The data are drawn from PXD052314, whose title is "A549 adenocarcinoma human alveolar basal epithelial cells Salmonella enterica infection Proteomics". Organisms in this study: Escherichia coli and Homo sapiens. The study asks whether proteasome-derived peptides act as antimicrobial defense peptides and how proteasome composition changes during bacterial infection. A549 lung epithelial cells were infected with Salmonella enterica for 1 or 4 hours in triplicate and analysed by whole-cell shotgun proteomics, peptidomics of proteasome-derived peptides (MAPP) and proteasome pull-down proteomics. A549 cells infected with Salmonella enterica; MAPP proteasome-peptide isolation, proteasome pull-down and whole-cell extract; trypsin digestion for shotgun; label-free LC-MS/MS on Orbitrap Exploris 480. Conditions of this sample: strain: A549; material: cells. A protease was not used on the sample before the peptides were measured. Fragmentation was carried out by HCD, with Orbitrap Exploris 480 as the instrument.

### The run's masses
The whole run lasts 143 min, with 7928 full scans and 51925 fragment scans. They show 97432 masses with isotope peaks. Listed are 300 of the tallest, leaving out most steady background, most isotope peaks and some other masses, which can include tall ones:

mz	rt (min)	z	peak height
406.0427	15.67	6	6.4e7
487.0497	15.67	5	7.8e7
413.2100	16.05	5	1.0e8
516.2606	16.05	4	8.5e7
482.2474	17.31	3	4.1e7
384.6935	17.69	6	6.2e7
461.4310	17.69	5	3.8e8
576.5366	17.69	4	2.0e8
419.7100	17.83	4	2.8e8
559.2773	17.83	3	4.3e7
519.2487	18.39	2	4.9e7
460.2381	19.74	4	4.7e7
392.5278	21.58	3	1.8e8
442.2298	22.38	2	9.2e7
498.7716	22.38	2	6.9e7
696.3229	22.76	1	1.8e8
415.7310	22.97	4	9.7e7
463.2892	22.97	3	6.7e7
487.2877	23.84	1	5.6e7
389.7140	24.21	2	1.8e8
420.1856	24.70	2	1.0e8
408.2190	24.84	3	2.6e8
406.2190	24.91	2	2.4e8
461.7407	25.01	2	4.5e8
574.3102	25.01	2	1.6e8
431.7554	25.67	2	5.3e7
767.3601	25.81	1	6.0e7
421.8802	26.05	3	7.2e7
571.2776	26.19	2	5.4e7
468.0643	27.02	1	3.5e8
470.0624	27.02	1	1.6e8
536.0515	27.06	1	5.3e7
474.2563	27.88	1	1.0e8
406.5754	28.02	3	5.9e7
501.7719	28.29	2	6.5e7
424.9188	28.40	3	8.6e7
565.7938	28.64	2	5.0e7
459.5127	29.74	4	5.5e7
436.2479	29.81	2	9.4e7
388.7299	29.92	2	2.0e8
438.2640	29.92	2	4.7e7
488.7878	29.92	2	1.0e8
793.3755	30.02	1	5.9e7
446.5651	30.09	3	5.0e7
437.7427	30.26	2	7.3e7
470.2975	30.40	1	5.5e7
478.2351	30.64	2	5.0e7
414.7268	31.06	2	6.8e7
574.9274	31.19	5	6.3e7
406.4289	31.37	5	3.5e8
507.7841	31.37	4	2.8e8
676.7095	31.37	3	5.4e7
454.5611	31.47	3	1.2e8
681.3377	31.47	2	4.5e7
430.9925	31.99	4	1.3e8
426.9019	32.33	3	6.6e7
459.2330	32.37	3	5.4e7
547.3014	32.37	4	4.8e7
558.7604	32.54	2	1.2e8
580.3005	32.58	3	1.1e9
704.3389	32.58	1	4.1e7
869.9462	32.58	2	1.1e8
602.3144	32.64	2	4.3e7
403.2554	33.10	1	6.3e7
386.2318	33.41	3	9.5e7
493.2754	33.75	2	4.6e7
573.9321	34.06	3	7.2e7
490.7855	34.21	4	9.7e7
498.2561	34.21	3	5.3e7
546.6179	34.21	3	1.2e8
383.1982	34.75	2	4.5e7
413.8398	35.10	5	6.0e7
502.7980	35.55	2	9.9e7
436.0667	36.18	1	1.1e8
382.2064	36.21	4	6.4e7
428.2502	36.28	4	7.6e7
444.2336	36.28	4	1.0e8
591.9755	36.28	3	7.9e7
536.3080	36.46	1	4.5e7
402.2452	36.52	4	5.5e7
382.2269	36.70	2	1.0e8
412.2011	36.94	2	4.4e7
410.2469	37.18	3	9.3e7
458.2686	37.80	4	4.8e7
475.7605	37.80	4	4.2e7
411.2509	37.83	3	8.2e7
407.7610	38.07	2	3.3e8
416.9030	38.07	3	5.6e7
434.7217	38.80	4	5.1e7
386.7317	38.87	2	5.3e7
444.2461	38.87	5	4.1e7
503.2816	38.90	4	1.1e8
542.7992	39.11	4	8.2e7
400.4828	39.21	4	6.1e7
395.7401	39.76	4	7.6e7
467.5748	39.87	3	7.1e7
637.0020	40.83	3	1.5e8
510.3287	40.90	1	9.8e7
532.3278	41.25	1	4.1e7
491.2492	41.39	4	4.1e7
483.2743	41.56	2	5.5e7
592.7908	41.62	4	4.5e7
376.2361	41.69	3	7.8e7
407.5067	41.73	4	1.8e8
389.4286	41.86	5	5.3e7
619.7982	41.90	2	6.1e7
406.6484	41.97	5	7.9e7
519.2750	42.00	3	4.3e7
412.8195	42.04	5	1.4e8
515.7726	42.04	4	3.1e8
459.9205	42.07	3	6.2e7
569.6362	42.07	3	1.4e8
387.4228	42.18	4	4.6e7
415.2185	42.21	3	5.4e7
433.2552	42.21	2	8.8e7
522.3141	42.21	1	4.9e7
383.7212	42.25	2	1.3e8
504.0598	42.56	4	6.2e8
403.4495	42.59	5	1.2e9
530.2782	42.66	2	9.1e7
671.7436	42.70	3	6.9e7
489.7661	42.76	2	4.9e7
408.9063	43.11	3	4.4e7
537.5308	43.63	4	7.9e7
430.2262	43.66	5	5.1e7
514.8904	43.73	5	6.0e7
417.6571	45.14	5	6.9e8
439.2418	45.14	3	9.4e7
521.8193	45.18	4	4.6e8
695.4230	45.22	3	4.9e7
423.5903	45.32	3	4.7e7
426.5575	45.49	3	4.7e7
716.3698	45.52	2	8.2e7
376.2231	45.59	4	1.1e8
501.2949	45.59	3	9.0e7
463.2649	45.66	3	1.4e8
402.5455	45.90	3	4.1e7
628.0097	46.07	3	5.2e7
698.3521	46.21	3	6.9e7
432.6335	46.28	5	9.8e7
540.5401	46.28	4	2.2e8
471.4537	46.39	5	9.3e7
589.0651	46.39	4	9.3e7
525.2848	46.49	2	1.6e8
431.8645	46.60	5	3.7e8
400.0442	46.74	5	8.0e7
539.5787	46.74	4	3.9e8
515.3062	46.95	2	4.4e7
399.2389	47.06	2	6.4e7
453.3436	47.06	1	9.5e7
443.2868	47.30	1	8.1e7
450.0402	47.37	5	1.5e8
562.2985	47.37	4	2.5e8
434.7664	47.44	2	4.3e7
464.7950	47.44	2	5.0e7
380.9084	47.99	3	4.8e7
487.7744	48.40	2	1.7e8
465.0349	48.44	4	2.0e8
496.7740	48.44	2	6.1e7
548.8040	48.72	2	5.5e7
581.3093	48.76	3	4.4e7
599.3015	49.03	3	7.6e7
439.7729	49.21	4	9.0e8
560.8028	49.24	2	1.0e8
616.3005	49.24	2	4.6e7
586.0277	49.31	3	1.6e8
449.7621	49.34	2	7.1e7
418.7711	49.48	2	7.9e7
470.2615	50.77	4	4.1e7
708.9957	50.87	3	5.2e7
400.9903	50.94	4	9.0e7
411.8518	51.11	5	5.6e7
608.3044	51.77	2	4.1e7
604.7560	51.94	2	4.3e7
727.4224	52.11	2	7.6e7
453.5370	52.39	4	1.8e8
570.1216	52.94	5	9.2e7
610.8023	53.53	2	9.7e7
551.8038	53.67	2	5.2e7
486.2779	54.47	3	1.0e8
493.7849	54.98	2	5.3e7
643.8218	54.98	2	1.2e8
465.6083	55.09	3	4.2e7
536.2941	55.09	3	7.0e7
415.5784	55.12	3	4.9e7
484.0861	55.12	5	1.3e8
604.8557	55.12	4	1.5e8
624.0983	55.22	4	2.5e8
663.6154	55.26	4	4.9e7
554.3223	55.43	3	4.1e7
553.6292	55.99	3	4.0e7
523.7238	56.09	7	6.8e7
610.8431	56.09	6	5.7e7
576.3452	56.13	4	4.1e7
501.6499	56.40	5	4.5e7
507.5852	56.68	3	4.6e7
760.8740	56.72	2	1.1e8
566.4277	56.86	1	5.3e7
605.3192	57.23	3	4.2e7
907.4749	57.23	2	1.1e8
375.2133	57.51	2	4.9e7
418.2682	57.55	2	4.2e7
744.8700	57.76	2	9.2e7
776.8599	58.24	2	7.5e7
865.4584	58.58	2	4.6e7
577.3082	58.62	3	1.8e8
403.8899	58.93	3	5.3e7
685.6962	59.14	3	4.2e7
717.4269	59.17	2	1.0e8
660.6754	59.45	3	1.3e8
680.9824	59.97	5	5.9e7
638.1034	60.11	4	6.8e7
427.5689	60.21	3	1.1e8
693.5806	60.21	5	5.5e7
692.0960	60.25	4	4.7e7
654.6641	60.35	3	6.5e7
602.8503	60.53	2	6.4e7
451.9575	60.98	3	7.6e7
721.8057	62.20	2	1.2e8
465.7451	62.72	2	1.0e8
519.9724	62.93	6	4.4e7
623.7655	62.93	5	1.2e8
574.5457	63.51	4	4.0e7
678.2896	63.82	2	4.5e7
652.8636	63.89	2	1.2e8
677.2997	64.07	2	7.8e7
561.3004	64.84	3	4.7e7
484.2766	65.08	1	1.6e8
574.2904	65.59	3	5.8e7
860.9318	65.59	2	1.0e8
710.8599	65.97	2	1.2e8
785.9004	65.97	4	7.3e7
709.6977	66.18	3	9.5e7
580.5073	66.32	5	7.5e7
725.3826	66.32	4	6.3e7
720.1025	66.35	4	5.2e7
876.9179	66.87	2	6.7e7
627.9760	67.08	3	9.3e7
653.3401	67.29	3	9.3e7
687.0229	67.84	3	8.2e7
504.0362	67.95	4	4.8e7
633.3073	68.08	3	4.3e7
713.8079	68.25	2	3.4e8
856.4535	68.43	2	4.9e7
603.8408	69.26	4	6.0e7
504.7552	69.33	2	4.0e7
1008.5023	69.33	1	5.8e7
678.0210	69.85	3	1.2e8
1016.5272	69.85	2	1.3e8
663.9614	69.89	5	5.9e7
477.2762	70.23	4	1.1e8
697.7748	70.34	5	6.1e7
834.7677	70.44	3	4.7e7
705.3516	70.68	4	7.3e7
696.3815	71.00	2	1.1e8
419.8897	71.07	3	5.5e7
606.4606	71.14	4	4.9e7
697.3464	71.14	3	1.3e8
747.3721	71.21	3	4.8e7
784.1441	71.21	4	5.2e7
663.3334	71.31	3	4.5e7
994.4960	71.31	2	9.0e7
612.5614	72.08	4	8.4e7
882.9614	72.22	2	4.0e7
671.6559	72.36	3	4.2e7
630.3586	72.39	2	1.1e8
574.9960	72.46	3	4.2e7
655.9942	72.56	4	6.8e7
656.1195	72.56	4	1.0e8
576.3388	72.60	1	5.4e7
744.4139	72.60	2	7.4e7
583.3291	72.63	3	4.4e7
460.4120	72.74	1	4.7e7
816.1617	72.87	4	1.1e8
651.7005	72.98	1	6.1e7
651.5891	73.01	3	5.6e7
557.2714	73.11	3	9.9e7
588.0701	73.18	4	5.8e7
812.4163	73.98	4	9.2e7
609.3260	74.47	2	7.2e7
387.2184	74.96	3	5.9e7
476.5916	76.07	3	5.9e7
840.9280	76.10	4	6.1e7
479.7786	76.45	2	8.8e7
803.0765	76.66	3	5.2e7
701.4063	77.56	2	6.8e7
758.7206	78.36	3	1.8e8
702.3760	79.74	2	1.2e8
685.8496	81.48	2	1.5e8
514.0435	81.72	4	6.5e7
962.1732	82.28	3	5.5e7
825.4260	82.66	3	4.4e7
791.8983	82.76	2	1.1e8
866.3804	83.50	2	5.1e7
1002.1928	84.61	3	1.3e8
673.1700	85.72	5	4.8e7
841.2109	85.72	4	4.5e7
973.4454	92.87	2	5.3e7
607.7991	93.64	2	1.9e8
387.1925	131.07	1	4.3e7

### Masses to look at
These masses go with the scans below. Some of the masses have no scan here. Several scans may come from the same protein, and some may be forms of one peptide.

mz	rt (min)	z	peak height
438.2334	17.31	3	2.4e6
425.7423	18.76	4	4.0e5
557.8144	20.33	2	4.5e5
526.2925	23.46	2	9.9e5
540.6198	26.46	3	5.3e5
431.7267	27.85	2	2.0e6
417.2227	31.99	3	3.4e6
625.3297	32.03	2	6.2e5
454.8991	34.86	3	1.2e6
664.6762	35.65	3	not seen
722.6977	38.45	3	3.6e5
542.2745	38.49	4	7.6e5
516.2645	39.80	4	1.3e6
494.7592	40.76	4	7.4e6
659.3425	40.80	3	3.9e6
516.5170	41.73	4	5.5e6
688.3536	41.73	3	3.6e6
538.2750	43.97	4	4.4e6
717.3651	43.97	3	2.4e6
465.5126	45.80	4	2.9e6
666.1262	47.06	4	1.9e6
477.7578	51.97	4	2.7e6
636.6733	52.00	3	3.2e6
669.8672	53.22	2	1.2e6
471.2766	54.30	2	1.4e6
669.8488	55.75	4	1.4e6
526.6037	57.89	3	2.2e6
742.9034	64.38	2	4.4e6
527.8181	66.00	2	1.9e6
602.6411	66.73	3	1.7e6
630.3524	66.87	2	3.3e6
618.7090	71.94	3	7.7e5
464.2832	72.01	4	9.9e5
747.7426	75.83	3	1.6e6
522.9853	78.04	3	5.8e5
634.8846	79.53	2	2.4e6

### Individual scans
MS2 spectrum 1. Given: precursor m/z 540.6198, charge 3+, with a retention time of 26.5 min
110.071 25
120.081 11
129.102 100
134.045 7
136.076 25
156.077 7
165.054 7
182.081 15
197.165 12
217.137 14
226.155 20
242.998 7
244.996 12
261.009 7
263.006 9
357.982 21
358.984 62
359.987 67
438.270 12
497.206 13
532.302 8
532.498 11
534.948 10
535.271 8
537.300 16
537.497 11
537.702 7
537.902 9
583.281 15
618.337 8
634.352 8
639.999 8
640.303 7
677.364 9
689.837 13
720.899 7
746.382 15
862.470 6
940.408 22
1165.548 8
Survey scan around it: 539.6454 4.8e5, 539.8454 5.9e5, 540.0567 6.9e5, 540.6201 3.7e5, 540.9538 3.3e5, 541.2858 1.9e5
Identified fragments:
ion	m/z
y1+	182.08
y4+	497.21
y8+	940.41
y10+	1165.55
y10++	583.28
y11++	640.30
y12++	689.84
y13++	746.38
b4-NH3+	438.27
precursor-NH3+++	534.95
Y immonium	136.08
Sequence: KIVNPKGEEKPSMY (near certain)
From: Proteasome activator complex subunit 2 (PSME2, Q9UL46)

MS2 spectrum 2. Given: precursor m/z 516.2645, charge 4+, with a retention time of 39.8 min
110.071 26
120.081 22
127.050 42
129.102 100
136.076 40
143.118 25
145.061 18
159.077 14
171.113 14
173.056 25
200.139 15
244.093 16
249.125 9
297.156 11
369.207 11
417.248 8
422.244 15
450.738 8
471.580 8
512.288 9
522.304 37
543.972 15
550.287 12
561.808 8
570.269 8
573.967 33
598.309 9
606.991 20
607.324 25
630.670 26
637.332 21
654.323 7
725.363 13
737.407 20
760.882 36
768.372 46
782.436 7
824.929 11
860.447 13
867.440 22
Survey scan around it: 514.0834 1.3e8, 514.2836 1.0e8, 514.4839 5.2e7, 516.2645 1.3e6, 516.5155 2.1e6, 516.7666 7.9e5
Identified fragments:
ion	m/z
y4+	522.30
y5+	637.33
y6+	768.37
y7+	867.44
y12++	725.36
y13++	760.88
y14++	824.93
y14+++	550.29
y15++	860.45
y15+++	573.97
y16+++	606.99
y17+++	630.67
b2+	173.06
b3+	244.09
b12++	598.31
a2+	145.06
internal AV-CO	143.12
internal AS	159.08
internal AV	171.11
internal AK	200.14
H immonium	110.07
Y immonium	136.08
y16+++ isotope	607.32
Sequence: GDAVAKASKETHVMDYRAL (near certain)
From: Proteasome activator complex subunit 2 (PSME2, Q9UL46)

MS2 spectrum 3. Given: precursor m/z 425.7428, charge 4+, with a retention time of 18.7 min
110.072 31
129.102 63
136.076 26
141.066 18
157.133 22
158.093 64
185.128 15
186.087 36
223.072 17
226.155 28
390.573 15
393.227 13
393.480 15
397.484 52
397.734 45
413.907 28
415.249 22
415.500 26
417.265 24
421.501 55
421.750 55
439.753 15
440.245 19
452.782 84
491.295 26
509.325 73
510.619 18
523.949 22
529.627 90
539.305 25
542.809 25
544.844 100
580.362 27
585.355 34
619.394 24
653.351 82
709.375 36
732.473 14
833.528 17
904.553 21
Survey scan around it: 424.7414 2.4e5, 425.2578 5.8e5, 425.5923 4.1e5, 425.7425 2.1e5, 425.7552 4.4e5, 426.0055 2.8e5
Identified fragments:
ion	m/z
y4+	539.31
y5+	653.35
y7++	439.75
y13+++	510.62
y14+++	529.63
y1-NH3+	158.09
H immonium	110.07
Sequence: LGGPNRLNPKNVHQR (very likely)
From: Enhancer of mRNA-decapping protein 3 (EDC3, Q96F86)

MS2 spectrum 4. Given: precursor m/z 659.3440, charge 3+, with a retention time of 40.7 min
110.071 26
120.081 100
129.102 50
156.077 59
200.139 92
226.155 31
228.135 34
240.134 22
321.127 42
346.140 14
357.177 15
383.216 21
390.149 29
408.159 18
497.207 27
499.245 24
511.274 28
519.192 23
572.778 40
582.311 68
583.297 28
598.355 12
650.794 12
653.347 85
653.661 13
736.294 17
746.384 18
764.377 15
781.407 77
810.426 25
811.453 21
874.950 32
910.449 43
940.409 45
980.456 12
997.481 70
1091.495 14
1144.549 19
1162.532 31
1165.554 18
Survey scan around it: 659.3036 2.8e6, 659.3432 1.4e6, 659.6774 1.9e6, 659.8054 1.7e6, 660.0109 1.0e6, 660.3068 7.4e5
Compared with scan 1, the neutral mass is about 356.17 Da heavier. Recurring here: scan 1's y4+, y8+, y10+ and y13++.
Identified fragments:
ion	m/z
y4+	497.21
y8+	940.41
y10+	1165.55
y13++	746.38
y14++	810.43
y15++	874.95
b2+	228.14
b3+	357.18
b5+	598.36
a2+	200.14
Sequence: NLEKIVNPKGEEKPSMY (very likely)
From: Proteasome activator complex subunit 2 (PSME2, Q9UL46)

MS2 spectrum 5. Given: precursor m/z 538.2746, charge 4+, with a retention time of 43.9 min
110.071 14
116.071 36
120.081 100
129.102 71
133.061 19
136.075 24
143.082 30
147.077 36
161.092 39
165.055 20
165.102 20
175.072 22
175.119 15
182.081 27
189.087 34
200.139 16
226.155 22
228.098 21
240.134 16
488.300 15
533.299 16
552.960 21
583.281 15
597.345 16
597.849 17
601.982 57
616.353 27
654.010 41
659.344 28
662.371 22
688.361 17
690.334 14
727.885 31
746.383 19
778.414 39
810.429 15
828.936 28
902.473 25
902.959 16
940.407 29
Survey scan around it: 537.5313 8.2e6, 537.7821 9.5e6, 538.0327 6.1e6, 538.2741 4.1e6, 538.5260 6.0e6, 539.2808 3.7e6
Compared with scan 4, this peptide measures about 174.06 Da heavier. The peaks in common include scan 4's y8+, y13++ and y14++.
Identified fragments:
ion	m/z
y1+	182.08
y8+	940.41
y10++	583.28
y13++	746.38
y14++	810.43
y18+++	688.36
b2+	175.07
b6+	659.34
a2+	147.08
Y immonium	136.08
Sequence: SSNLEKIVNPKGEEKPSMY (very likely)
From: Proteasome activator complex subunit 2 (PSME2, Q9UL46)

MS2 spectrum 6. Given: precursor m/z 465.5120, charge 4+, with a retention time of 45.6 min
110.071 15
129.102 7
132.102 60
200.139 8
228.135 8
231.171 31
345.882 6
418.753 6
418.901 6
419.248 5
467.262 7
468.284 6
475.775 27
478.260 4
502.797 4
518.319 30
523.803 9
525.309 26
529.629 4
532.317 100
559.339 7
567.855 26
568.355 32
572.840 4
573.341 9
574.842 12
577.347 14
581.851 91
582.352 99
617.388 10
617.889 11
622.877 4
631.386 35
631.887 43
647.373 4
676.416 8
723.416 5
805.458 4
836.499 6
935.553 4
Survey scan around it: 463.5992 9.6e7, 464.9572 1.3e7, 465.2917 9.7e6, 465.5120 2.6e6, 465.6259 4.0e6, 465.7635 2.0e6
Identified fragments: none
Sequence: none found

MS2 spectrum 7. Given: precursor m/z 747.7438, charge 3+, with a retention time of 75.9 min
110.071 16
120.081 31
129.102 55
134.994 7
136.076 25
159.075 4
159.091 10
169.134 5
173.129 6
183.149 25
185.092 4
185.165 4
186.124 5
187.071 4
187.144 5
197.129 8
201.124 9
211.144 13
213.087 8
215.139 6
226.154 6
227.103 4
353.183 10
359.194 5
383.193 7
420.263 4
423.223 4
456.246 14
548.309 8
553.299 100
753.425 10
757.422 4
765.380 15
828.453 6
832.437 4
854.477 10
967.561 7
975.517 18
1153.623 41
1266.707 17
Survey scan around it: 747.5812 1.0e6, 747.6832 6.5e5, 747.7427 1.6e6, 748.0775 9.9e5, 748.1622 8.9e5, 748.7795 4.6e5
Identified fragments:
ion	m/z
y3+	359.19
y4+	456.25
y5+	553.30
y7+	765.38
y7++	383.19
y9+	975.52
b2+	187.07
b7+	757.42
b8+	828.45
b11+	1153.62
b12+	1266.71
a2+	159.08
internal SL-CO	173.13
internal PL-CO	183.15
internal PD-CO	185.09
internal LT-CO	187.14
internal LT-H2O	197.13
internal SL	201.12
internal PL	211.14
internal PD	213.09
internal LT	215.14
internal PK	226.15
internal PPPK	420.26
internal PIPD	423.22
Sequence: ADLTSLRAPLDIPIPDPPPKD (very likely)
From: Proteasome activator complex subunit 2 (PSME2, Q9UL46)

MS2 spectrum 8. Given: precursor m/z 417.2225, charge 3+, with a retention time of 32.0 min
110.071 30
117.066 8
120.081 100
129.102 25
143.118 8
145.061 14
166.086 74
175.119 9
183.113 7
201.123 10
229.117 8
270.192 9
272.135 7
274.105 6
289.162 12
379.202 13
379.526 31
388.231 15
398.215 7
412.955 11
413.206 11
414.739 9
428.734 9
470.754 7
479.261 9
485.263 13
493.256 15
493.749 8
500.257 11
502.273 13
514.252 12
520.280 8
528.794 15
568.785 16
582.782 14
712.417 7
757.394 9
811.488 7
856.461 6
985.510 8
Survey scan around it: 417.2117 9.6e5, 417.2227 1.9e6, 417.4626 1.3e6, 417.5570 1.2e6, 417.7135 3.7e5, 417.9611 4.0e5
Identified fragments:
ion	m/z
y1+	166.09
y4+	493.26
b2+	145.06
b3+	274.11
b7+	757.39
b7++	379.20
b8+	856.46
b8++	428.73
b9+	985.51
a2+	117.07
internal VE-CO	201.12
internal VE	229.12
F immonium	120.08
Sequence: SGEARKQVEVF (near certain)
From: Proteasome activator complex subunit 2 (PSME2, Q9UL46)

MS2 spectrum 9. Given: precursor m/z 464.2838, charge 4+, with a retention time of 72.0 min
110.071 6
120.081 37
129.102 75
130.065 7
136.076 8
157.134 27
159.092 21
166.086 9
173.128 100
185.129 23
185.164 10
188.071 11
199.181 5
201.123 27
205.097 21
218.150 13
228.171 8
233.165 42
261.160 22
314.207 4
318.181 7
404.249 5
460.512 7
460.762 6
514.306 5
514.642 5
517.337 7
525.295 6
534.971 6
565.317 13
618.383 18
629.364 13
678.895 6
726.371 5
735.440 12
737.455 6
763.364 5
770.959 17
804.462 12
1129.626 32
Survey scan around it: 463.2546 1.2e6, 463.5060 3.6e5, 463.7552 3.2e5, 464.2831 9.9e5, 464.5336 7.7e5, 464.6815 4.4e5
Identified fragments:
ion	m/z
y3+	404.25
y4+	517.34
y5+	618.38
y6+	804.46
y9+	1129.63
y9++	565.32
y10++	629.36
y11++	678.90
y12++	735.44
y13++	770.96
y13+++	514.31
b2+	201.12
b3+	314.21
y1-H2O+	129.10
a2+	173.13
internal LA-CO	157.13
internal LA	185.13
internal VK	228.17
W immonium	159.09
y13+++ isotope	514.64
Sequence: SLLALVKPEVWTLKEK (near certain)
From: Proteasome activator complex subunit 2 (PSME2, Q9UL46)

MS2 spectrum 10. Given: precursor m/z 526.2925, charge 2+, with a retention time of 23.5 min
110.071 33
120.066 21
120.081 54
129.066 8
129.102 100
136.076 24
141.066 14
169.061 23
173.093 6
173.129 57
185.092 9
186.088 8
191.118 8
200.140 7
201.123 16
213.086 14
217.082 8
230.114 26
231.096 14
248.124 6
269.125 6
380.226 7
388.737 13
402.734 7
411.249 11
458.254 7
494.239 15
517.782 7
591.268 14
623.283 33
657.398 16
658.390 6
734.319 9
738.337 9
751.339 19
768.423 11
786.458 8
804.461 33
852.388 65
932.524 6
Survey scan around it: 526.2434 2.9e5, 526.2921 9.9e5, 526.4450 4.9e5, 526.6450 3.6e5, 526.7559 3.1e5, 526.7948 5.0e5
Identified fragments:
ion	m/z
y1+	120.07
y2+	248.12
b6+	657.40
b7+	804.46
b7++	402.73
b8+	932.52
y2-H2O+	230.11
y2-NH3+	231.10
b7-H2O+	786.46
b8-NH3++	458.25
precursor-NH3++	517.78
F immonium	120.08
Sequence: KTKVEAFQT (very likely)
From: Proteasome activator complex subunit 2 (PSME2, Q9UL46)
Probable co-eluting peptide: SITQETMSR, charge 2, m/z 526.76; its peaks: b2+ 201.12, y4+ 494.24, y5+ 623.28, y6+ 751.34, y7+ 852.39

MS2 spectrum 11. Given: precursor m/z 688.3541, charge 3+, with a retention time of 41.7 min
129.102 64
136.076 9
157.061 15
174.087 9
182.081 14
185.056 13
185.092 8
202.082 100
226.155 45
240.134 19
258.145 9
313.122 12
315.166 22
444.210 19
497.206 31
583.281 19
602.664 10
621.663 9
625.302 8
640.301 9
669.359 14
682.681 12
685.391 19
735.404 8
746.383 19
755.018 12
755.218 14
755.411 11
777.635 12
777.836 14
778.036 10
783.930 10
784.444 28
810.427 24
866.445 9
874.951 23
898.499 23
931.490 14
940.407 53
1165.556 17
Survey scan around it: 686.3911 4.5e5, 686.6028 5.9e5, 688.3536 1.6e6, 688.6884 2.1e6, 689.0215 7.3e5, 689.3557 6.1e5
Against scan 5, this peptide measures about 87.03 Da lighter. The peaks in common include that scan's y1+, y8+, y10++, y13++ and y14++.
Identified fragments:
ion	m/z
y1+	182.08
y2+	313.12
y4+	497.21
y5+	625.30
y8+	940.41
y10+	1165.56
y10++	583.28
y11++	640.30
y13++	746.38
y14++	810.43
y15++	874.95
y16++	931.49
b2+	202.08
b3+	315.17
b4+	444.21
b6+	685.39
b8+	898.50
b14++	783.93
b2-NH3+	185.06
a2+	174.09
precursor-NH3+++	682.68
internal PS	185.09
internal PK	226.16
internal EK-H2O	240.13
internal EK	258.15
internal PKGEEK	669.36
Y immonium	136.08
Sequence: SNLEKIVNPKGEEKPSMY (near certain)
From: Proteasome activator complex subunit 2 (PSME2, Q9UL46)

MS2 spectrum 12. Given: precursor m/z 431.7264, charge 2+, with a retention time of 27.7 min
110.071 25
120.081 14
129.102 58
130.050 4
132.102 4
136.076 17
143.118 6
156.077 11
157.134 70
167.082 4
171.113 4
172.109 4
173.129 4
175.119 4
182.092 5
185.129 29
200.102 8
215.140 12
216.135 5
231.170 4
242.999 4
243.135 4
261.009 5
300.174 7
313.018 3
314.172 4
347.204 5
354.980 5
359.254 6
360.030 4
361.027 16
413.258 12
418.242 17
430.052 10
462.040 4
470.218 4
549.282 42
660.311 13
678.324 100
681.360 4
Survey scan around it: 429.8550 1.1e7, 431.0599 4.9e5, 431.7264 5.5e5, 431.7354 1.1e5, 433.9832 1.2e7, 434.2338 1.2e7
Identified fragments:
ion	m/z
y3+	347.20
y4+	418.24
y5+	549.28
y6+	678.32
b2+	185.13
b3+	314.17
y6-H2O+	660.31
a2+	157.13
internal LE-CO	215.14
internal LE	243.14
Sequence: ALEMARTA (near certain)
From: rRNA N(6)-adenosine-methyltransferase METTL5 (METTL5, Q9NRN9)

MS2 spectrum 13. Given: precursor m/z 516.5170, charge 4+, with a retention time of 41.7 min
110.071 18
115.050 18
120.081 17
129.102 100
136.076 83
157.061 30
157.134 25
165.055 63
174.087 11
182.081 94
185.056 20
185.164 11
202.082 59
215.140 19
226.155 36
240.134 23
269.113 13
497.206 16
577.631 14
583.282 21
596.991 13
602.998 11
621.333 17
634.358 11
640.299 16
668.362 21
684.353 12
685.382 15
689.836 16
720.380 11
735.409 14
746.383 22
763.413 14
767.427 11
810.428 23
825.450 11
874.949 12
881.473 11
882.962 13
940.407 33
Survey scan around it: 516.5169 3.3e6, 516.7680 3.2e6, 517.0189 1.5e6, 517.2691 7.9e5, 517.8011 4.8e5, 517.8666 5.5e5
Same neutral mass as scan 11, in a different charge state and at about the same time. The peaks in common include that scan's y1+, y4+, y8+, y10++, y11++, y13++, y14++ and y15++.
Identified fragments:
ion	m/z
y1+	182.08
y4+	497.21
y8+	940.41
y10++	583.28
y11++	640.30
y12++	689.84
y13++	746.38
y14++	810.43
y15++	874.95
y16+++	621.33
b2+	202.08
b6+	685.38
b2-NH3+	185.06
b6-NH3+	668.36
b7-NH3+	767.43
b8-NH3+	881.47
a2+	174.09
internal PK	226.16
Y immonium	136.08
Sequence: SNLEKIVNPKGEEKPSMY (near certain)
From: Proteasome activator complex subunit 2 (PSME2, Q9UL46)

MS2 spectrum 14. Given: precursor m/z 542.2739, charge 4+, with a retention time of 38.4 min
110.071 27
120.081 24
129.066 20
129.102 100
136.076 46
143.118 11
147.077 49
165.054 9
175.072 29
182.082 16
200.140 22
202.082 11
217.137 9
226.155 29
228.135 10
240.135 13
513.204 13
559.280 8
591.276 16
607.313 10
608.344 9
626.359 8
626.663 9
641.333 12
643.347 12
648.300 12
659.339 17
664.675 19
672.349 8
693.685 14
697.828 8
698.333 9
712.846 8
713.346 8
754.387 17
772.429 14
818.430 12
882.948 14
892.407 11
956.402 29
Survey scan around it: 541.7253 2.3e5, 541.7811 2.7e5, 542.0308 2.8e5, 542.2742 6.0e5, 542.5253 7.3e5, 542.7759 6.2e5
Against scan 5, this peptide measures about 16.00 Da heavier. Shared peaks include that scan's b2+, b6+ and y1+. Shifted by that mass, divided by the ion's charge: scan 5's y8+ to 956.40, y10++ to 591.28, y13++ to 754.39, y14++ to 818.43, y18+++ to 693.69.
Identified fragments:
ion	m/z
y1+	182.08
y4+	513.20
y8+	956.40
y10++	591.28
y11++	648.30
y12++	697.83
y13++	754.39
y14++	818.43
y15++	882.95
y16+++	626.66
y17+++	664.68
y18+++	693.69
b2+	175.07
b6+	659.34
b7+	772.43
y8-CH4SO+	892.41
y10-CH4SO++	559.28
b6-H2O+	641.33
a2+	147.08
internal NL-CO	200.14
internal SN	202.08
internal PK	226.16
internal NL	228.14
Y immonium	136.08
y12++ isotope	698.33
Sequence: SSNLEKIVNPKGEEKPSM(ox)Y (near certain)
From: Proteasome activator complex subunit 2 (PSME2, Q9UL46)

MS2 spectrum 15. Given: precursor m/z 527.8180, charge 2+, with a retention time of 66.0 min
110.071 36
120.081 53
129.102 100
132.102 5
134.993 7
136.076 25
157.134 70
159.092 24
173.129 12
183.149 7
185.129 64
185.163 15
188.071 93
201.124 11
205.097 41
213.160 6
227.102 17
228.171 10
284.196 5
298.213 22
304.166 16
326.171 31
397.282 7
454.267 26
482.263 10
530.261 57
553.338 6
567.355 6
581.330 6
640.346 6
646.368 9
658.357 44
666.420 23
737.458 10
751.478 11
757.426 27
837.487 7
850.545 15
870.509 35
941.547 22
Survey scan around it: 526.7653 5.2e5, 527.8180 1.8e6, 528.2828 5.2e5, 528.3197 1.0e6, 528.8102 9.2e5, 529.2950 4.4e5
Identified fragments:
ion	m/z
y1+	205.10
y2+	304.17
y4+	530.26
y5+	658.36
y6+	757.43
y7+	870.51
y8+	941.55
b2+	185.13
b3+	298.21
b4+	397.28
b7+	751.48
b8+	850.55
y5-H2O+	640.35
a2+	157.13
internal LV	213.16
internal PE	227.10
internal VK	228.17
internal ALV	284.20
internal PEV	326.17
internal VKPE	454.27
W immonium	159.09
Sequence: LALVKPEVW (near certain)
From: Proteasome activator complex subunit 2 (PSME2, Q9UL46)

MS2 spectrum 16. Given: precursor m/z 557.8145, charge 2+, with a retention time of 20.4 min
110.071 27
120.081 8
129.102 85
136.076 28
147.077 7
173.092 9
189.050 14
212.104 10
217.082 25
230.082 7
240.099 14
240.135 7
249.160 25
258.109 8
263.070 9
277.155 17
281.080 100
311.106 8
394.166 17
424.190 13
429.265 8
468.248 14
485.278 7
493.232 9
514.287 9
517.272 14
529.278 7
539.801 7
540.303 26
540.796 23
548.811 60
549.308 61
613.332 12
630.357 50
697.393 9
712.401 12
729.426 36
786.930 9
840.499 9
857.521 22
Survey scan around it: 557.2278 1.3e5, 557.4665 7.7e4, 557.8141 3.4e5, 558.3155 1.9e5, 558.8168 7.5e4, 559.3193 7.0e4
Identified fragments:
ion	m/z
y4+	517.27
y5+	630.36
y6+	729.43
y7+	857.52
y7++	429.27
b2+	258.11
y5-NH3+	613.33
y6-NH3+	712.40
y7-NH3+	840.50
b2-H2O+	240.10
b4-NH3+	468.25
precursor-H2O++	548.81
precursor-NH3++	549.31
Sequence: QEKVLERVN (near certain)
From: Proteasome activator complex subunit 2 (PSME2, Q9UL46)

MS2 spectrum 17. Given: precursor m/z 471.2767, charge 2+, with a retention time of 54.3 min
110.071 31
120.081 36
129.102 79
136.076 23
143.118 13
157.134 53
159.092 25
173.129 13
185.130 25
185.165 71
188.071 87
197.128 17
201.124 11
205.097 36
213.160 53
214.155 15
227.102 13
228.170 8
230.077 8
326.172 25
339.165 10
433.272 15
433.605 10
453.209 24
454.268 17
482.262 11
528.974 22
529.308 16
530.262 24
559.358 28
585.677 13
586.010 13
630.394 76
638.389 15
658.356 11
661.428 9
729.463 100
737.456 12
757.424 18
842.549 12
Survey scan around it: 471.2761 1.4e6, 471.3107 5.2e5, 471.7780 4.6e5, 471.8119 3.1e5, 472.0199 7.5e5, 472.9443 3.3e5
Relative to scan 15, the neutral mass is about 113.08 Da lighter. Recurring here: scan 15's y1+, y4+, y5+ and y6+. Shifted by that mass: scan 15's b3+ to 185.13 (b2+ here), b7+ to 638.39 (b6+ here), b8+ to 737.46 (b7+ here).
Identified fragments:
ion	m/z
y1+	205.10
y4+	530.26
y5+	658.36
y6+	757.42
b2+	185.13
b6+	638.39
b7+	737.46
a2+	157.13
W immonium	159.09
Sequence: ALVKPEVW (near certain)
From: Proteasome activator complex subunit 2 (PSME2, Q9UL46)
Probable co-eluting peptide: VLVATVRAL, charge 2, m/z 471.31; its peaks: b2+ 213.16, y5+ 559.36, y6+ 630.39, y7+ 729.46, y8+ 842.55

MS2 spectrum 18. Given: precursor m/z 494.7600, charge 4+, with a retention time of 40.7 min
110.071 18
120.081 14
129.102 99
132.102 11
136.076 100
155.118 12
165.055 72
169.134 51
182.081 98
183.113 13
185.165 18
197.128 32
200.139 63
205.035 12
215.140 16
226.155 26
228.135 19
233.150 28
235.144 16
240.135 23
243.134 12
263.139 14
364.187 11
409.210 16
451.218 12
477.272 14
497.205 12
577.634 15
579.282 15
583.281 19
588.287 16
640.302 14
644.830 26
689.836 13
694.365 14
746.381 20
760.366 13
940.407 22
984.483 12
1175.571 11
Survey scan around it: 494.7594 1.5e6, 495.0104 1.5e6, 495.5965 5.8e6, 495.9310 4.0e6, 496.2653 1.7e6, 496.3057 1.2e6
The same neutral mass as scan 4, at another charge and at about the same time. Shared peaks include scan 4's b2+, y4+, y8+ and y13++.
Identified fragments:
ion	m/z
y1+	182.08
y4+	497.21
y8+	940.41
y10++	583.28
y11++	640.30
y12++	689.84
y13++	746.38
b2+	228.14
a2+	200.14
Y immonium	136.08
Sequence: NLEKIVNPKGEEKPSMY (near certain)
From: Proteasome activator complex subunit 2 (PSME2, Q9UL46)

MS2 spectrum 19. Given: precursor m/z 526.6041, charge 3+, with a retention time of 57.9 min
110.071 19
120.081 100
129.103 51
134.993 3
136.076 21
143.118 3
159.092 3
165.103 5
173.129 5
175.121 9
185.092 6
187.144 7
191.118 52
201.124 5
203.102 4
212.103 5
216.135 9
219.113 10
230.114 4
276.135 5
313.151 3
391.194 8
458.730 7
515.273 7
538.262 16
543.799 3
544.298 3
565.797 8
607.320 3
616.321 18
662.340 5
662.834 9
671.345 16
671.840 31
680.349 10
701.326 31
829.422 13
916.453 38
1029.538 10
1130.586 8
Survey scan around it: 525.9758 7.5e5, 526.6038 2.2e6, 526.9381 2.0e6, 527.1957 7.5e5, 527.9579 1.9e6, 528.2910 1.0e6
Identified fragments:
ion	m/z
y1+	175.12
y3+	391.19
y4+	538.26
y5+	701.33
y6+	829.42
y7+	916.45
y7++	458.73
y8+	1029.54
y8++	515.27
y9+	1130.59
y9++	565.80
y10++	616.32
y11++	680.35
b2+	219.11
y10-H2O++	607.32
y11-H2O++	671.35
y11-NH3++	671.84
a2+	191.12
internal IS-CO	173.13
internal TT-H2O	185.09
internal IS	201.12
internal TT	203.10
internal QT-H2O	212.10
internal SK	216.14
internal QT	230.11
internal FQ	276.14
F immonium	120.08
Y immonium	136.08
Sequence: AFQTTISKYFSER (near certain)
From: Proteasome activator complex subunit 2 (PSME2, Q9UL46)

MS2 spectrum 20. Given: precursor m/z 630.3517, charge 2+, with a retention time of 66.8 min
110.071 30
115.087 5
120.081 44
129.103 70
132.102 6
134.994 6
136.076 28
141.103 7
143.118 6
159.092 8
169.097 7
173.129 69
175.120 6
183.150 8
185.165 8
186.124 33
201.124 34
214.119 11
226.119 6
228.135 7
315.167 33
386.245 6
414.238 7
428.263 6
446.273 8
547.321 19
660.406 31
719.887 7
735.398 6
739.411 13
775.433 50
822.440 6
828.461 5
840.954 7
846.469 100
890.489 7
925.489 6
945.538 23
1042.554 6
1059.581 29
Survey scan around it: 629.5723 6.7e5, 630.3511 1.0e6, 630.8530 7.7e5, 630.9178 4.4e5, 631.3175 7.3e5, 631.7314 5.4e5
Identified fragments:
ion	m/z
y4+	446.27
y5+	547.32
y6+	660.41
y7+	775.43
y8+	846.47
y9+	945.54
y10+	1059.58
b2+	201.12
b3+	315.17
b4+	414.24
y4-H2O+	428.26
y8-H2O+	828.46
y10-NH3+	1042.55
a2+	173.13
internal NV-CO	186.12
internal NV	214.12
internal LN	228.14
Sequence: SLNVADLTSLRA (near certain)
From: Proteasome activator complex subunit 2 (PSME2, Q9UL46)

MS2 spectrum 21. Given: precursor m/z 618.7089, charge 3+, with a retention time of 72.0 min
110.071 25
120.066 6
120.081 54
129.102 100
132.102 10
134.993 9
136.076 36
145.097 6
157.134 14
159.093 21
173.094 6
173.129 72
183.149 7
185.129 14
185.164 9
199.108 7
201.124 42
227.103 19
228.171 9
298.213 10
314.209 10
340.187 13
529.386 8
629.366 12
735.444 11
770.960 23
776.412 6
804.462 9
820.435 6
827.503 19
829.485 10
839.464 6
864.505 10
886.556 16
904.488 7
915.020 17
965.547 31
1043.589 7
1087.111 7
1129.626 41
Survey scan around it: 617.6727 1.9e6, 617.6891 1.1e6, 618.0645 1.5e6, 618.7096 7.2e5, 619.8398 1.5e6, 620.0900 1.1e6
The same neutral mass as scan 9, in a different charge state and at about the same time. The peaks in common include that scan's b2+, b3+, y6+, y9+, y10++, y12++ and y13++.
Identified fragments:
ion	m/z
y6+	804.46
y9+	1129.63
y10++	629.37
y12++	735.44
y13++	770.96
y14++	827.50
b2+	201.12
b3+	314.21
y1-H2O+	129.10
a2+	173.13
internal LLA	298.21
W immonium	159.09
Sequence: SLLALVKPEVWTLKEK (very likely)
From: Proteasome activator complex subunit 2 (PSME2, Q9UL46)

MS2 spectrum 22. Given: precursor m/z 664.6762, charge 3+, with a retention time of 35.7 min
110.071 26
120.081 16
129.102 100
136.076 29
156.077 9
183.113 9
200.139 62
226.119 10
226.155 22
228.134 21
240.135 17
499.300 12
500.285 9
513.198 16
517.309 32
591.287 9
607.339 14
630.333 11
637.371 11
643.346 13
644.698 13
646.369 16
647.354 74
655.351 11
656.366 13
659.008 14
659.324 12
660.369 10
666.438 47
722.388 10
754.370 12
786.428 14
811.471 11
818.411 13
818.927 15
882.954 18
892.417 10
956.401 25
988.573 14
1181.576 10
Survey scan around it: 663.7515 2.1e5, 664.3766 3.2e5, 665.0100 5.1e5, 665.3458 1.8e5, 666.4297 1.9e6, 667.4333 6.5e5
Relative to scan 18, the neutral mass is about 16.00 Da heavier. The peaks in common include that scan's b2+. Moved by the same mass, divided by the ion's charge: that scan's y4+ to 513.20, y8+ to 956.40, y10++ to 591.29, y13++ to 754.37.
Identified fragments:
ion	m/z
y4+	513.20
y8+	956.40
y10++	591.29
y13++	754.37
y14++	818.41
y15++	882.95
b2+	228.13
b7+	811.47
y14-CH4SO++	786.43
a2+	200.14
precursor-CH4SO+++	643.35
precursor-NH3+++	659.01
Y immonium	136.08
Sequence: NLEKIVNPKGEEKPSM(ox)Y (very likely)
From: Proteasome activator complex subunit 2 (PSME2, Q9UL46)

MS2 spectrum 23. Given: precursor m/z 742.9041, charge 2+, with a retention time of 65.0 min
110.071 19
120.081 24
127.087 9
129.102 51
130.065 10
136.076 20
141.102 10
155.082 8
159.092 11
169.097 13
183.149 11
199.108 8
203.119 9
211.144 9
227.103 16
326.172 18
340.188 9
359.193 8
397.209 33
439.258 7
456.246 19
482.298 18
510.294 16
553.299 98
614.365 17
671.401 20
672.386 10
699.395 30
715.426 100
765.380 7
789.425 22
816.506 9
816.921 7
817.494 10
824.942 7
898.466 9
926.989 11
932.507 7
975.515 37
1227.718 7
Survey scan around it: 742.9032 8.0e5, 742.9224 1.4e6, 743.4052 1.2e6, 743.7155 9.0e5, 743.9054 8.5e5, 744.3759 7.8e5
Relative to scan 7, the neutral mass is about 756.42 Da lighter. The peaks in common include scan 7's y3+, y4+, y5+, y7+ and y9+. Shifted by that mass: that scan's b11+ to 397.21 (b4+ here), b12+ to 510.29 (b5+ here).
Identified fragments:
ion	m/z
y3+	359.19
y4+	456.25
y5+	553.30
y7+	765.38
y9+	975.52
b2+	169.10
b4+	397.21
b5+	510.29
b9+	932.51
a2+	141.10
a5+	482.30
internal PLD	326.17
internal PLDI	439.26
Sequence: APLDIPIPDPPPKD (near certain)
From: Proteasome activator complex subunit 2 (PSME2, Q9UL46)

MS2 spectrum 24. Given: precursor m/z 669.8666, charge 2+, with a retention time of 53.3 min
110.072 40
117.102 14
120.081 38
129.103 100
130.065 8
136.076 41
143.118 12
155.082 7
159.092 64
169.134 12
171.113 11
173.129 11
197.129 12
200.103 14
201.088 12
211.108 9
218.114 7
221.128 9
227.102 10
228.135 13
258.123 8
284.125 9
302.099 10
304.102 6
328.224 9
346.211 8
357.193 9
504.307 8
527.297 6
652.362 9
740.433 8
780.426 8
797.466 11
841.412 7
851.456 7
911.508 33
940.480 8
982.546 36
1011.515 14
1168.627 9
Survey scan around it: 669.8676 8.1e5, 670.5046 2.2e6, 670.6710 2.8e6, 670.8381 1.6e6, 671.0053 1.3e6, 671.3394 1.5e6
Identified fragments:
ion	m/z
y3+	328.22
y7+	797.47
y8+	911.51
y9+	982.55
y10+	1168.63
b2+	171.11
b3+	357.19
b8+	940.48
b9+	1011.52
a2+	143.12
W immonium	159.09
Sequence: VAWANQNRAPVL (near certain)
From: Enhancer of mRNA-decapping protein 3 (EDC3, Q96F86)

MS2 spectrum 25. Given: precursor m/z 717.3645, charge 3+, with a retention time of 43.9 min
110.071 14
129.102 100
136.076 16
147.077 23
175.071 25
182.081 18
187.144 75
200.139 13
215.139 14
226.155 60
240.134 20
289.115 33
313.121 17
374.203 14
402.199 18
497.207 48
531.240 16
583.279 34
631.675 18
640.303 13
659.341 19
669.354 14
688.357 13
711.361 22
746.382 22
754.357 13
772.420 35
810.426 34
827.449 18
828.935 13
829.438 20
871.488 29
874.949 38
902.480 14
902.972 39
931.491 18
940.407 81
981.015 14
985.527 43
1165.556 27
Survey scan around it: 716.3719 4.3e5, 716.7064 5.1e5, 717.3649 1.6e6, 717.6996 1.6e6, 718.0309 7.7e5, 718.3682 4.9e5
Same neutral mass as scan 5, at another charge and at about the same time. Recurring here: scan 5's b2+, b6+, y1+, y8+, y10++, y13++, y14++ and y18+++.
Identified fragments:
ion	m/z
y1+	182.08
y2+	313.12
y4+	497.21
y8+	940.41
y10+	1165.56
y10++	583.28
y11++	640.30
y13++	746.38
y14++	810.43
y15++	874.95
y16++	931.49
y18+++	688.36
b2+	175.07
b3+	289.12
b4+	402.20
b5+	531.24
b6+	659.34
b7+	772.42
b8+	871.49
b9+	985.53
b15++	827.45
a2+	147.08
a4+	374.20
precursor-H2O+++	711.36
internal PK	226.16
internal PKGEEK	669.35
Y immonium	136.08
Sequence: SSNLEKIVNPKGEEKPSMY (near certain)
From: Proteasome activator complex subunit 2 (PSME2, Q9UL46)

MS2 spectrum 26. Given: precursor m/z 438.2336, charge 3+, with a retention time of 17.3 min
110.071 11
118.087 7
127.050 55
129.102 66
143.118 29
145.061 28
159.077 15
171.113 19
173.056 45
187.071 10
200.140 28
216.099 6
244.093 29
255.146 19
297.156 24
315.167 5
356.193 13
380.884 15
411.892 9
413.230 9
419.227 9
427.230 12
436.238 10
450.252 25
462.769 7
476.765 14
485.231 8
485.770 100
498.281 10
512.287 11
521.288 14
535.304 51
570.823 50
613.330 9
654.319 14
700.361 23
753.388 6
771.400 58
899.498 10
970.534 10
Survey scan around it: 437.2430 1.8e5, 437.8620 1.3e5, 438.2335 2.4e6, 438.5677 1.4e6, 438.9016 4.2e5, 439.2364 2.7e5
Relative to scan 2, the neutral mass is about 749.35 Da lighter. The peaks in common include that scan's b2+ and b3+. Moved by the same mass, divided by the ion's charge: scan 2's y7+ to 118.09 (y1+ here), y14++ to 450.25 (y8++ here), y15++ to 485.77 (y9++ here), y17+++ to 380.88 (y11+++ here).
Identified fragments:
ion	m/z
y1+	118.09
y2+	255.15
y3+	356.19
y4+	485.23
y7+	771.40
y8+	899.50
y8++	450.25
y9+	970.53
y9++	485.77
y10++	535.30
y11++	570.82
y11+++	380.88
y12+++	419.23
b2+	173.06
b3+	244.09
b7+	613.33
b8+	700.36
y7-H2O+	753.39
y9-H2O++	476.77
a2+	145.06
a3+	216.10
internal AV-CO	143.12
internal AS	159.08
internal AV	171.11
internal DA	187.07
internal AK	200.14
H immonium	110.07
Sequence: GDAVAKASKETHV (near certain)
From: Proteasome activator complex subunit 2 (PSME2, Q9UL46)

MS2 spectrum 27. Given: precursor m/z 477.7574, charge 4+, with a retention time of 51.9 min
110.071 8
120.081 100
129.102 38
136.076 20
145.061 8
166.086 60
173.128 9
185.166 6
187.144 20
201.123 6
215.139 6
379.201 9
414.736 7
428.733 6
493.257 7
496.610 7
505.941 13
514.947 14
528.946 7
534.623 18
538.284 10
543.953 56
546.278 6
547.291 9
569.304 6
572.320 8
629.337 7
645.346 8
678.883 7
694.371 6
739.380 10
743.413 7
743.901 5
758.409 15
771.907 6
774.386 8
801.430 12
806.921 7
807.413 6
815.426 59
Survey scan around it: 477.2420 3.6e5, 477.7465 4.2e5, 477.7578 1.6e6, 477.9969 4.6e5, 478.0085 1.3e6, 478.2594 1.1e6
Against scan 8, the neutral mass is about 658.35 Da heavier. Recurring here: that scan's b2+, b7++, b8++ and y1+.
Identified fragments:
ion	m/z
y1+	166.09
b2+	145.06
b6+	629.34
b7++	379.20
b8++	428.73
b9++	493.26
b12++	694.37
b13++	758.41
b13+++	505.94
b14++	815.43
b14+++	543.95
y6-NH3+	807.41
b7-H2O+	739.38
b14-NH3++	806.92
internal FRQN	546.28
F immonium	120.08
Sequence: SGEARKQVEVFRQNLF (near certain)
From: Proteasome activator complex subunit 2 (PSME2, Q9UL46)

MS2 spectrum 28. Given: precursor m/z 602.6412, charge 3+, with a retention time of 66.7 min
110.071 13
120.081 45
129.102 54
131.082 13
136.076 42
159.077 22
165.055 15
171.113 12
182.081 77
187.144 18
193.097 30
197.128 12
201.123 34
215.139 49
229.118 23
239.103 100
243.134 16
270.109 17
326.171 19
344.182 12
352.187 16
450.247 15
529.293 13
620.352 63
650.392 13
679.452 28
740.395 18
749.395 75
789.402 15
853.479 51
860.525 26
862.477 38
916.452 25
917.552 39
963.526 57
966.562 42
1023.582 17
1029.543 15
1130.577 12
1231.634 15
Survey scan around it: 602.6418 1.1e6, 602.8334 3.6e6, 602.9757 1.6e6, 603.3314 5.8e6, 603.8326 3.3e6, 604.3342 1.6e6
Against scan 19, the neutral mass is about 228.11 Da heavier. The peaks in common include that scan's y7+, y8+ and y9+.
Identified fragments:
ion	m/z
y7+	916.45
y8+	1029.54
y9+	1130.58
y10+	1231.63
y13++	789.40
b2+	229.12
a2+	201.12
F immonium	120.08
Y immonium	136.08
Sequence: VEAFQTTISKYFSER (very likely)
From: Proteasome activator complex subunit 2 (PSME2, Q9UL46)
Probable co-eluting peptide: ELTLEGIRQF, charge 2, m/z 603.33; its peaks: b2+ 243.13, b3+ 344.18, y3+ 450.25, y5+ 620.35, y6+ 749.40, y7+ 862.48, y8+ 963.53

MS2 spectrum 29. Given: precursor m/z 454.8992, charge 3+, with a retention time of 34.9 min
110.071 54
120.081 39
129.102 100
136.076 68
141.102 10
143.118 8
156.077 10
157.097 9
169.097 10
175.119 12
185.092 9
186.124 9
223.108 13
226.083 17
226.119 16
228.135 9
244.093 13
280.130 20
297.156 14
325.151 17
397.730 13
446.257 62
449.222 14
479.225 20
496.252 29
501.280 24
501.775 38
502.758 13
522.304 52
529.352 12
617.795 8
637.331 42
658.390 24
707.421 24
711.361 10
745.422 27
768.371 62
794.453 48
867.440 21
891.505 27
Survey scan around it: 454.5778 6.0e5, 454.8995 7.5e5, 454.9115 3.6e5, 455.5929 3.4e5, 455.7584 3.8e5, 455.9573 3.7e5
Relative to scan 2, the neutral mass is about 699.35 Da lighter. The peaks in common include that scan's y4+, y5+, y6+ and y7+.
Identified fragments:
ion	m/z
y4+	522.30
y5+	637.33
y6+	768.37
y7+	867.44
y8++	502.76
y10++	617.80
b4+	496.25
b4-NH3+	479.23
precursor-NH3+++	449.22
H immonium	110.07
Y immonium	136.08
Sequence: KETHVMDYRAL (near certain)
From: Proteasome activator complex subunit 2 (PSME2, Q9UL46)

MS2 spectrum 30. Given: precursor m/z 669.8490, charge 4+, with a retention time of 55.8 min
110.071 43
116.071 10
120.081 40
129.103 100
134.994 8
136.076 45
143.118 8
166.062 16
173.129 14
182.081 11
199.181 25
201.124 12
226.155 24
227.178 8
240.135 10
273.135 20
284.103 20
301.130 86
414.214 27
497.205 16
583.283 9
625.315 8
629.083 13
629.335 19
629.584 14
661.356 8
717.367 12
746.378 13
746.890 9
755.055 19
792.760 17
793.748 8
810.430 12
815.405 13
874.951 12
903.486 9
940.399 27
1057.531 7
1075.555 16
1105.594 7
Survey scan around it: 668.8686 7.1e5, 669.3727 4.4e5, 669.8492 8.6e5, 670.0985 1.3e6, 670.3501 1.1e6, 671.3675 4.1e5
Compared with scan 25, the neutral mass is about 526.30 Da heavier. Shared peaks include that scan's y1+, y4+, y8+, y10++, y13++, y14++ and y15++. Moved by the same mass: that scan's b3+ to 815.41 (b7+ here), b5+ to 1057.53 (b9+ here).
Identified fragments:
ion	m/z
y1+	182.08
y4+	497.21
y8+	940.40
y10++	583.28
y13++	746.38
y14++	810.43
y15++	874.95
y19++	1075.56
y19+++	717.37
y20+++	755.06
y21+++	792.76
y22++++	629.08
b2+	301.13
b3+	414.21
b7+	815.41
b9+	1057.53
a2+	273.14
internal IS-CO	173.13
internal II-CO	199.18
internal IS	201.12
internal PK	226.16
internal II	227.18
H immonium	110.07
Y immonium	136.08
y22++++ isotope	629.34
y22++++ 2nd isotope	629.58
Sequence: YHIISSNLEKIVNPKGEEKPSMY (near certain)
From: Proteasome activator complex subunit 2 (PSME2, Q9UL46)

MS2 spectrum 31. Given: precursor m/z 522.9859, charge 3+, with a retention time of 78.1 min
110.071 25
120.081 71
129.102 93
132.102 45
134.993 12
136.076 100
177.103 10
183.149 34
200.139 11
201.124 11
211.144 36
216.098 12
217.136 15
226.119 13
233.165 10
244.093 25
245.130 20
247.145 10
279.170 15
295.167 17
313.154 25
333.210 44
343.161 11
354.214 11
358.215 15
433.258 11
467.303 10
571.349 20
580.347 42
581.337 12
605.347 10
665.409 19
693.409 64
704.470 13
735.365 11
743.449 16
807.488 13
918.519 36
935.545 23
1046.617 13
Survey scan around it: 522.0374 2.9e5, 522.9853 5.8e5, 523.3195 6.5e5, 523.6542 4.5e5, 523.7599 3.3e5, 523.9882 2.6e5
Identified fragments:
ion	m/z
y1+	132.10
y2+	295.17
b3+	433.26
b3++	217.14
b5+	693.41
b7+	918.52
b8+	1046.62
b9++	580.35
b9-H2O++	571.35
a5+	665.41
internal LP-CO	183.15
internal LP	211.14
internal PQ	226.12
internal PQK	354.21
internal FLP	358.22
internal PQKIIY	743.45
F immonium	120.08
Y immonium	136.08
Sequence: LYRFLPQKIIYL (near certain)
From: Proteasome activator complex subunit 2 (PSME2, Q9UL46)

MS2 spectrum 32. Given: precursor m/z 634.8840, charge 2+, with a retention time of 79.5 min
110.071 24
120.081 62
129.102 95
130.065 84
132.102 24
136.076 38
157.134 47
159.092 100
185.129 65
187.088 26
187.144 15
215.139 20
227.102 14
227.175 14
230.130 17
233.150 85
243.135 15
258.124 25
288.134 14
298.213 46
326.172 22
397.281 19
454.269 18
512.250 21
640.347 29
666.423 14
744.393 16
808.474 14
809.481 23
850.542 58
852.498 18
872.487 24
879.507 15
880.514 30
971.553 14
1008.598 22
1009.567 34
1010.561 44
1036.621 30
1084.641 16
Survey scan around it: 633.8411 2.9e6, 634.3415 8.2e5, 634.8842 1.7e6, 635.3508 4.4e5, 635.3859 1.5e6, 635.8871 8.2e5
Against scan 15, the neutral mass is about 214.13 Da heavier. Recurring here: that scan's b2+, b3+, b4+ and b8+. Moved by the same mass: that scan's y4+ to 744.39 (y6+ here), y5+ to 872.49 (y7+ here), y6+ to 971.55 (y8+ here), y7+ to 1084.64 (y9+ here).
Identified fragments:
ion	m/z
y1+	132.10
y2+	233.15
y6+	744.39
y7+	872.49
y8+	971.55
y9+	1084.64
b2+	185.13
b3+	298.21
b4+	397.28
b8+	850.54
b9+	1036.62
y2-H2O+	215.14
a2+	157.13
internal PE	227.10
internal WT	288.13
internal PEV	326.17
internal VKPE	454.27
internal PEVW	512.25
W immonium	159.09
Sequence: LALVKPEVWTL (near certain)
From: Proteasome activator complex subunit 2 (PSME2, Q9UL46)

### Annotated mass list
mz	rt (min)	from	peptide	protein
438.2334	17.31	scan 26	GDAVAKASKETHV	PSME2
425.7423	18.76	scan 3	LGGPNRLNPKNVHQR	EDC3
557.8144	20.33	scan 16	QEKVLERVN	PSME2
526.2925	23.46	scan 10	KTKVEAFQT	PSME2
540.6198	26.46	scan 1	KIVNPKGEEKPSMY	PSME2
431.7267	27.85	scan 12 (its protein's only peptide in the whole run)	ALEMARTA	METTL5 (rests on one peptide)
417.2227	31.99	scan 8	SGEARKQVEVF	PSME2
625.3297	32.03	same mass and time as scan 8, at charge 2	SGEARKQVEVF	PSME2
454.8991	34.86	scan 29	KETHVMDYRAL	PSME2
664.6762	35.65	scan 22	NLEKIVNPKGEEKPSM(ox)Y	PSME2
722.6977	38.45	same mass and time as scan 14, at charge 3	SSNLEKIVNPKGEEKPSM(ox)Y	PSME2
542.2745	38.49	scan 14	SSNLEKIVNPKGEEKPSM(ox)Y	PSME2
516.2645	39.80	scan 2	GDAVAKASKETHVMDYRAL	PSME2
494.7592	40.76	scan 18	NLEKIVNPKGEEKPSMY	PSME2
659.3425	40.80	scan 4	NLEKIVNPKGEEKPSMY	PSME2
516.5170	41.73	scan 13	SNLEKIVNPKGEEKPSMY	PSME2
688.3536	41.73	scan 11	SNLEKIVNPKGEEKPSMY	PSME2
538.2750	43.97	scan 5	SSNLEKIVNPKGEEKPSMY	PSME2
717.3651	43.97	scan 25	SSNLEKIVNPKGEEKPSMY	PSME2
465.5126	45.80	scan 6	unknown	-
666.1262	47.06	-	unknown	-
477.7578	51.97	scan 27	SGEARKQVEVFRQNLF	PSME2
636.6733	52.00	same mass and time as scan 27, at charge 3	SGEARKQVEVFRQNLF	PSME2
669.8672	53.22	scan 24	VAWANQNRAPVL	EDC3
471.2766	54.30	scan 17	ALVKPEVW	PSME2
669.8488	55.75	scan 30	YHIISSNLEKIVNPKGEEKPSMY	PSME2
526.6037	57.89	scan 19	AFQTTISKYFSER	PSME2
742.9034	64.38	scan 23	APLDIPIPDPPPKD	PSME2
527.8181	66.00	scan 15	LALVKPEVW	PSME2
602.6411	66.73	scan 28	VEAFQTTISKYFSER	PSME2
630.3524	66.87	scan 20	SLNVADLTSLRA	PSME2
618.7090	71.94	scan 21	SLLALVKPEVWTLKEK	PSME2
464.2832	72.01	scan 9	SLLALVKPEVWTLKEK	PSME2
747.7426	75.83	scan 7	ADLTSLRAPLDIPIPDPPPKD	PSME2
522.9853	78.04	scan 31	LYRFLPQKIIYL	PSME2
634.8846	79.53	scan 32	LALVKPEVWTL	PSME2

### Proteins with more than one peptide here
- Scans 1, 2, 4, 5, 7, 8, 9, 10, 11, 13, 14, 15, 16, 17, 18, 19, 20, 21, 22, 23, 25, 26, 27, 28, 29, 30, 31 and 32: 22 peptides of Proteasome activator complex subunit 2 (PSME2, Q9UL46). These scans cover residues 10-25, 32-43, 51-75, 102-117, 143-151, 154-190 and 217-239 of its 239 residues.
- Scans 3 and 24: 2 peptides of Enhancer of mRNA-decapping protein 3 (EDC3, Q96F86). These scans cover residues 320-334 and 429-440 of its 508 residues.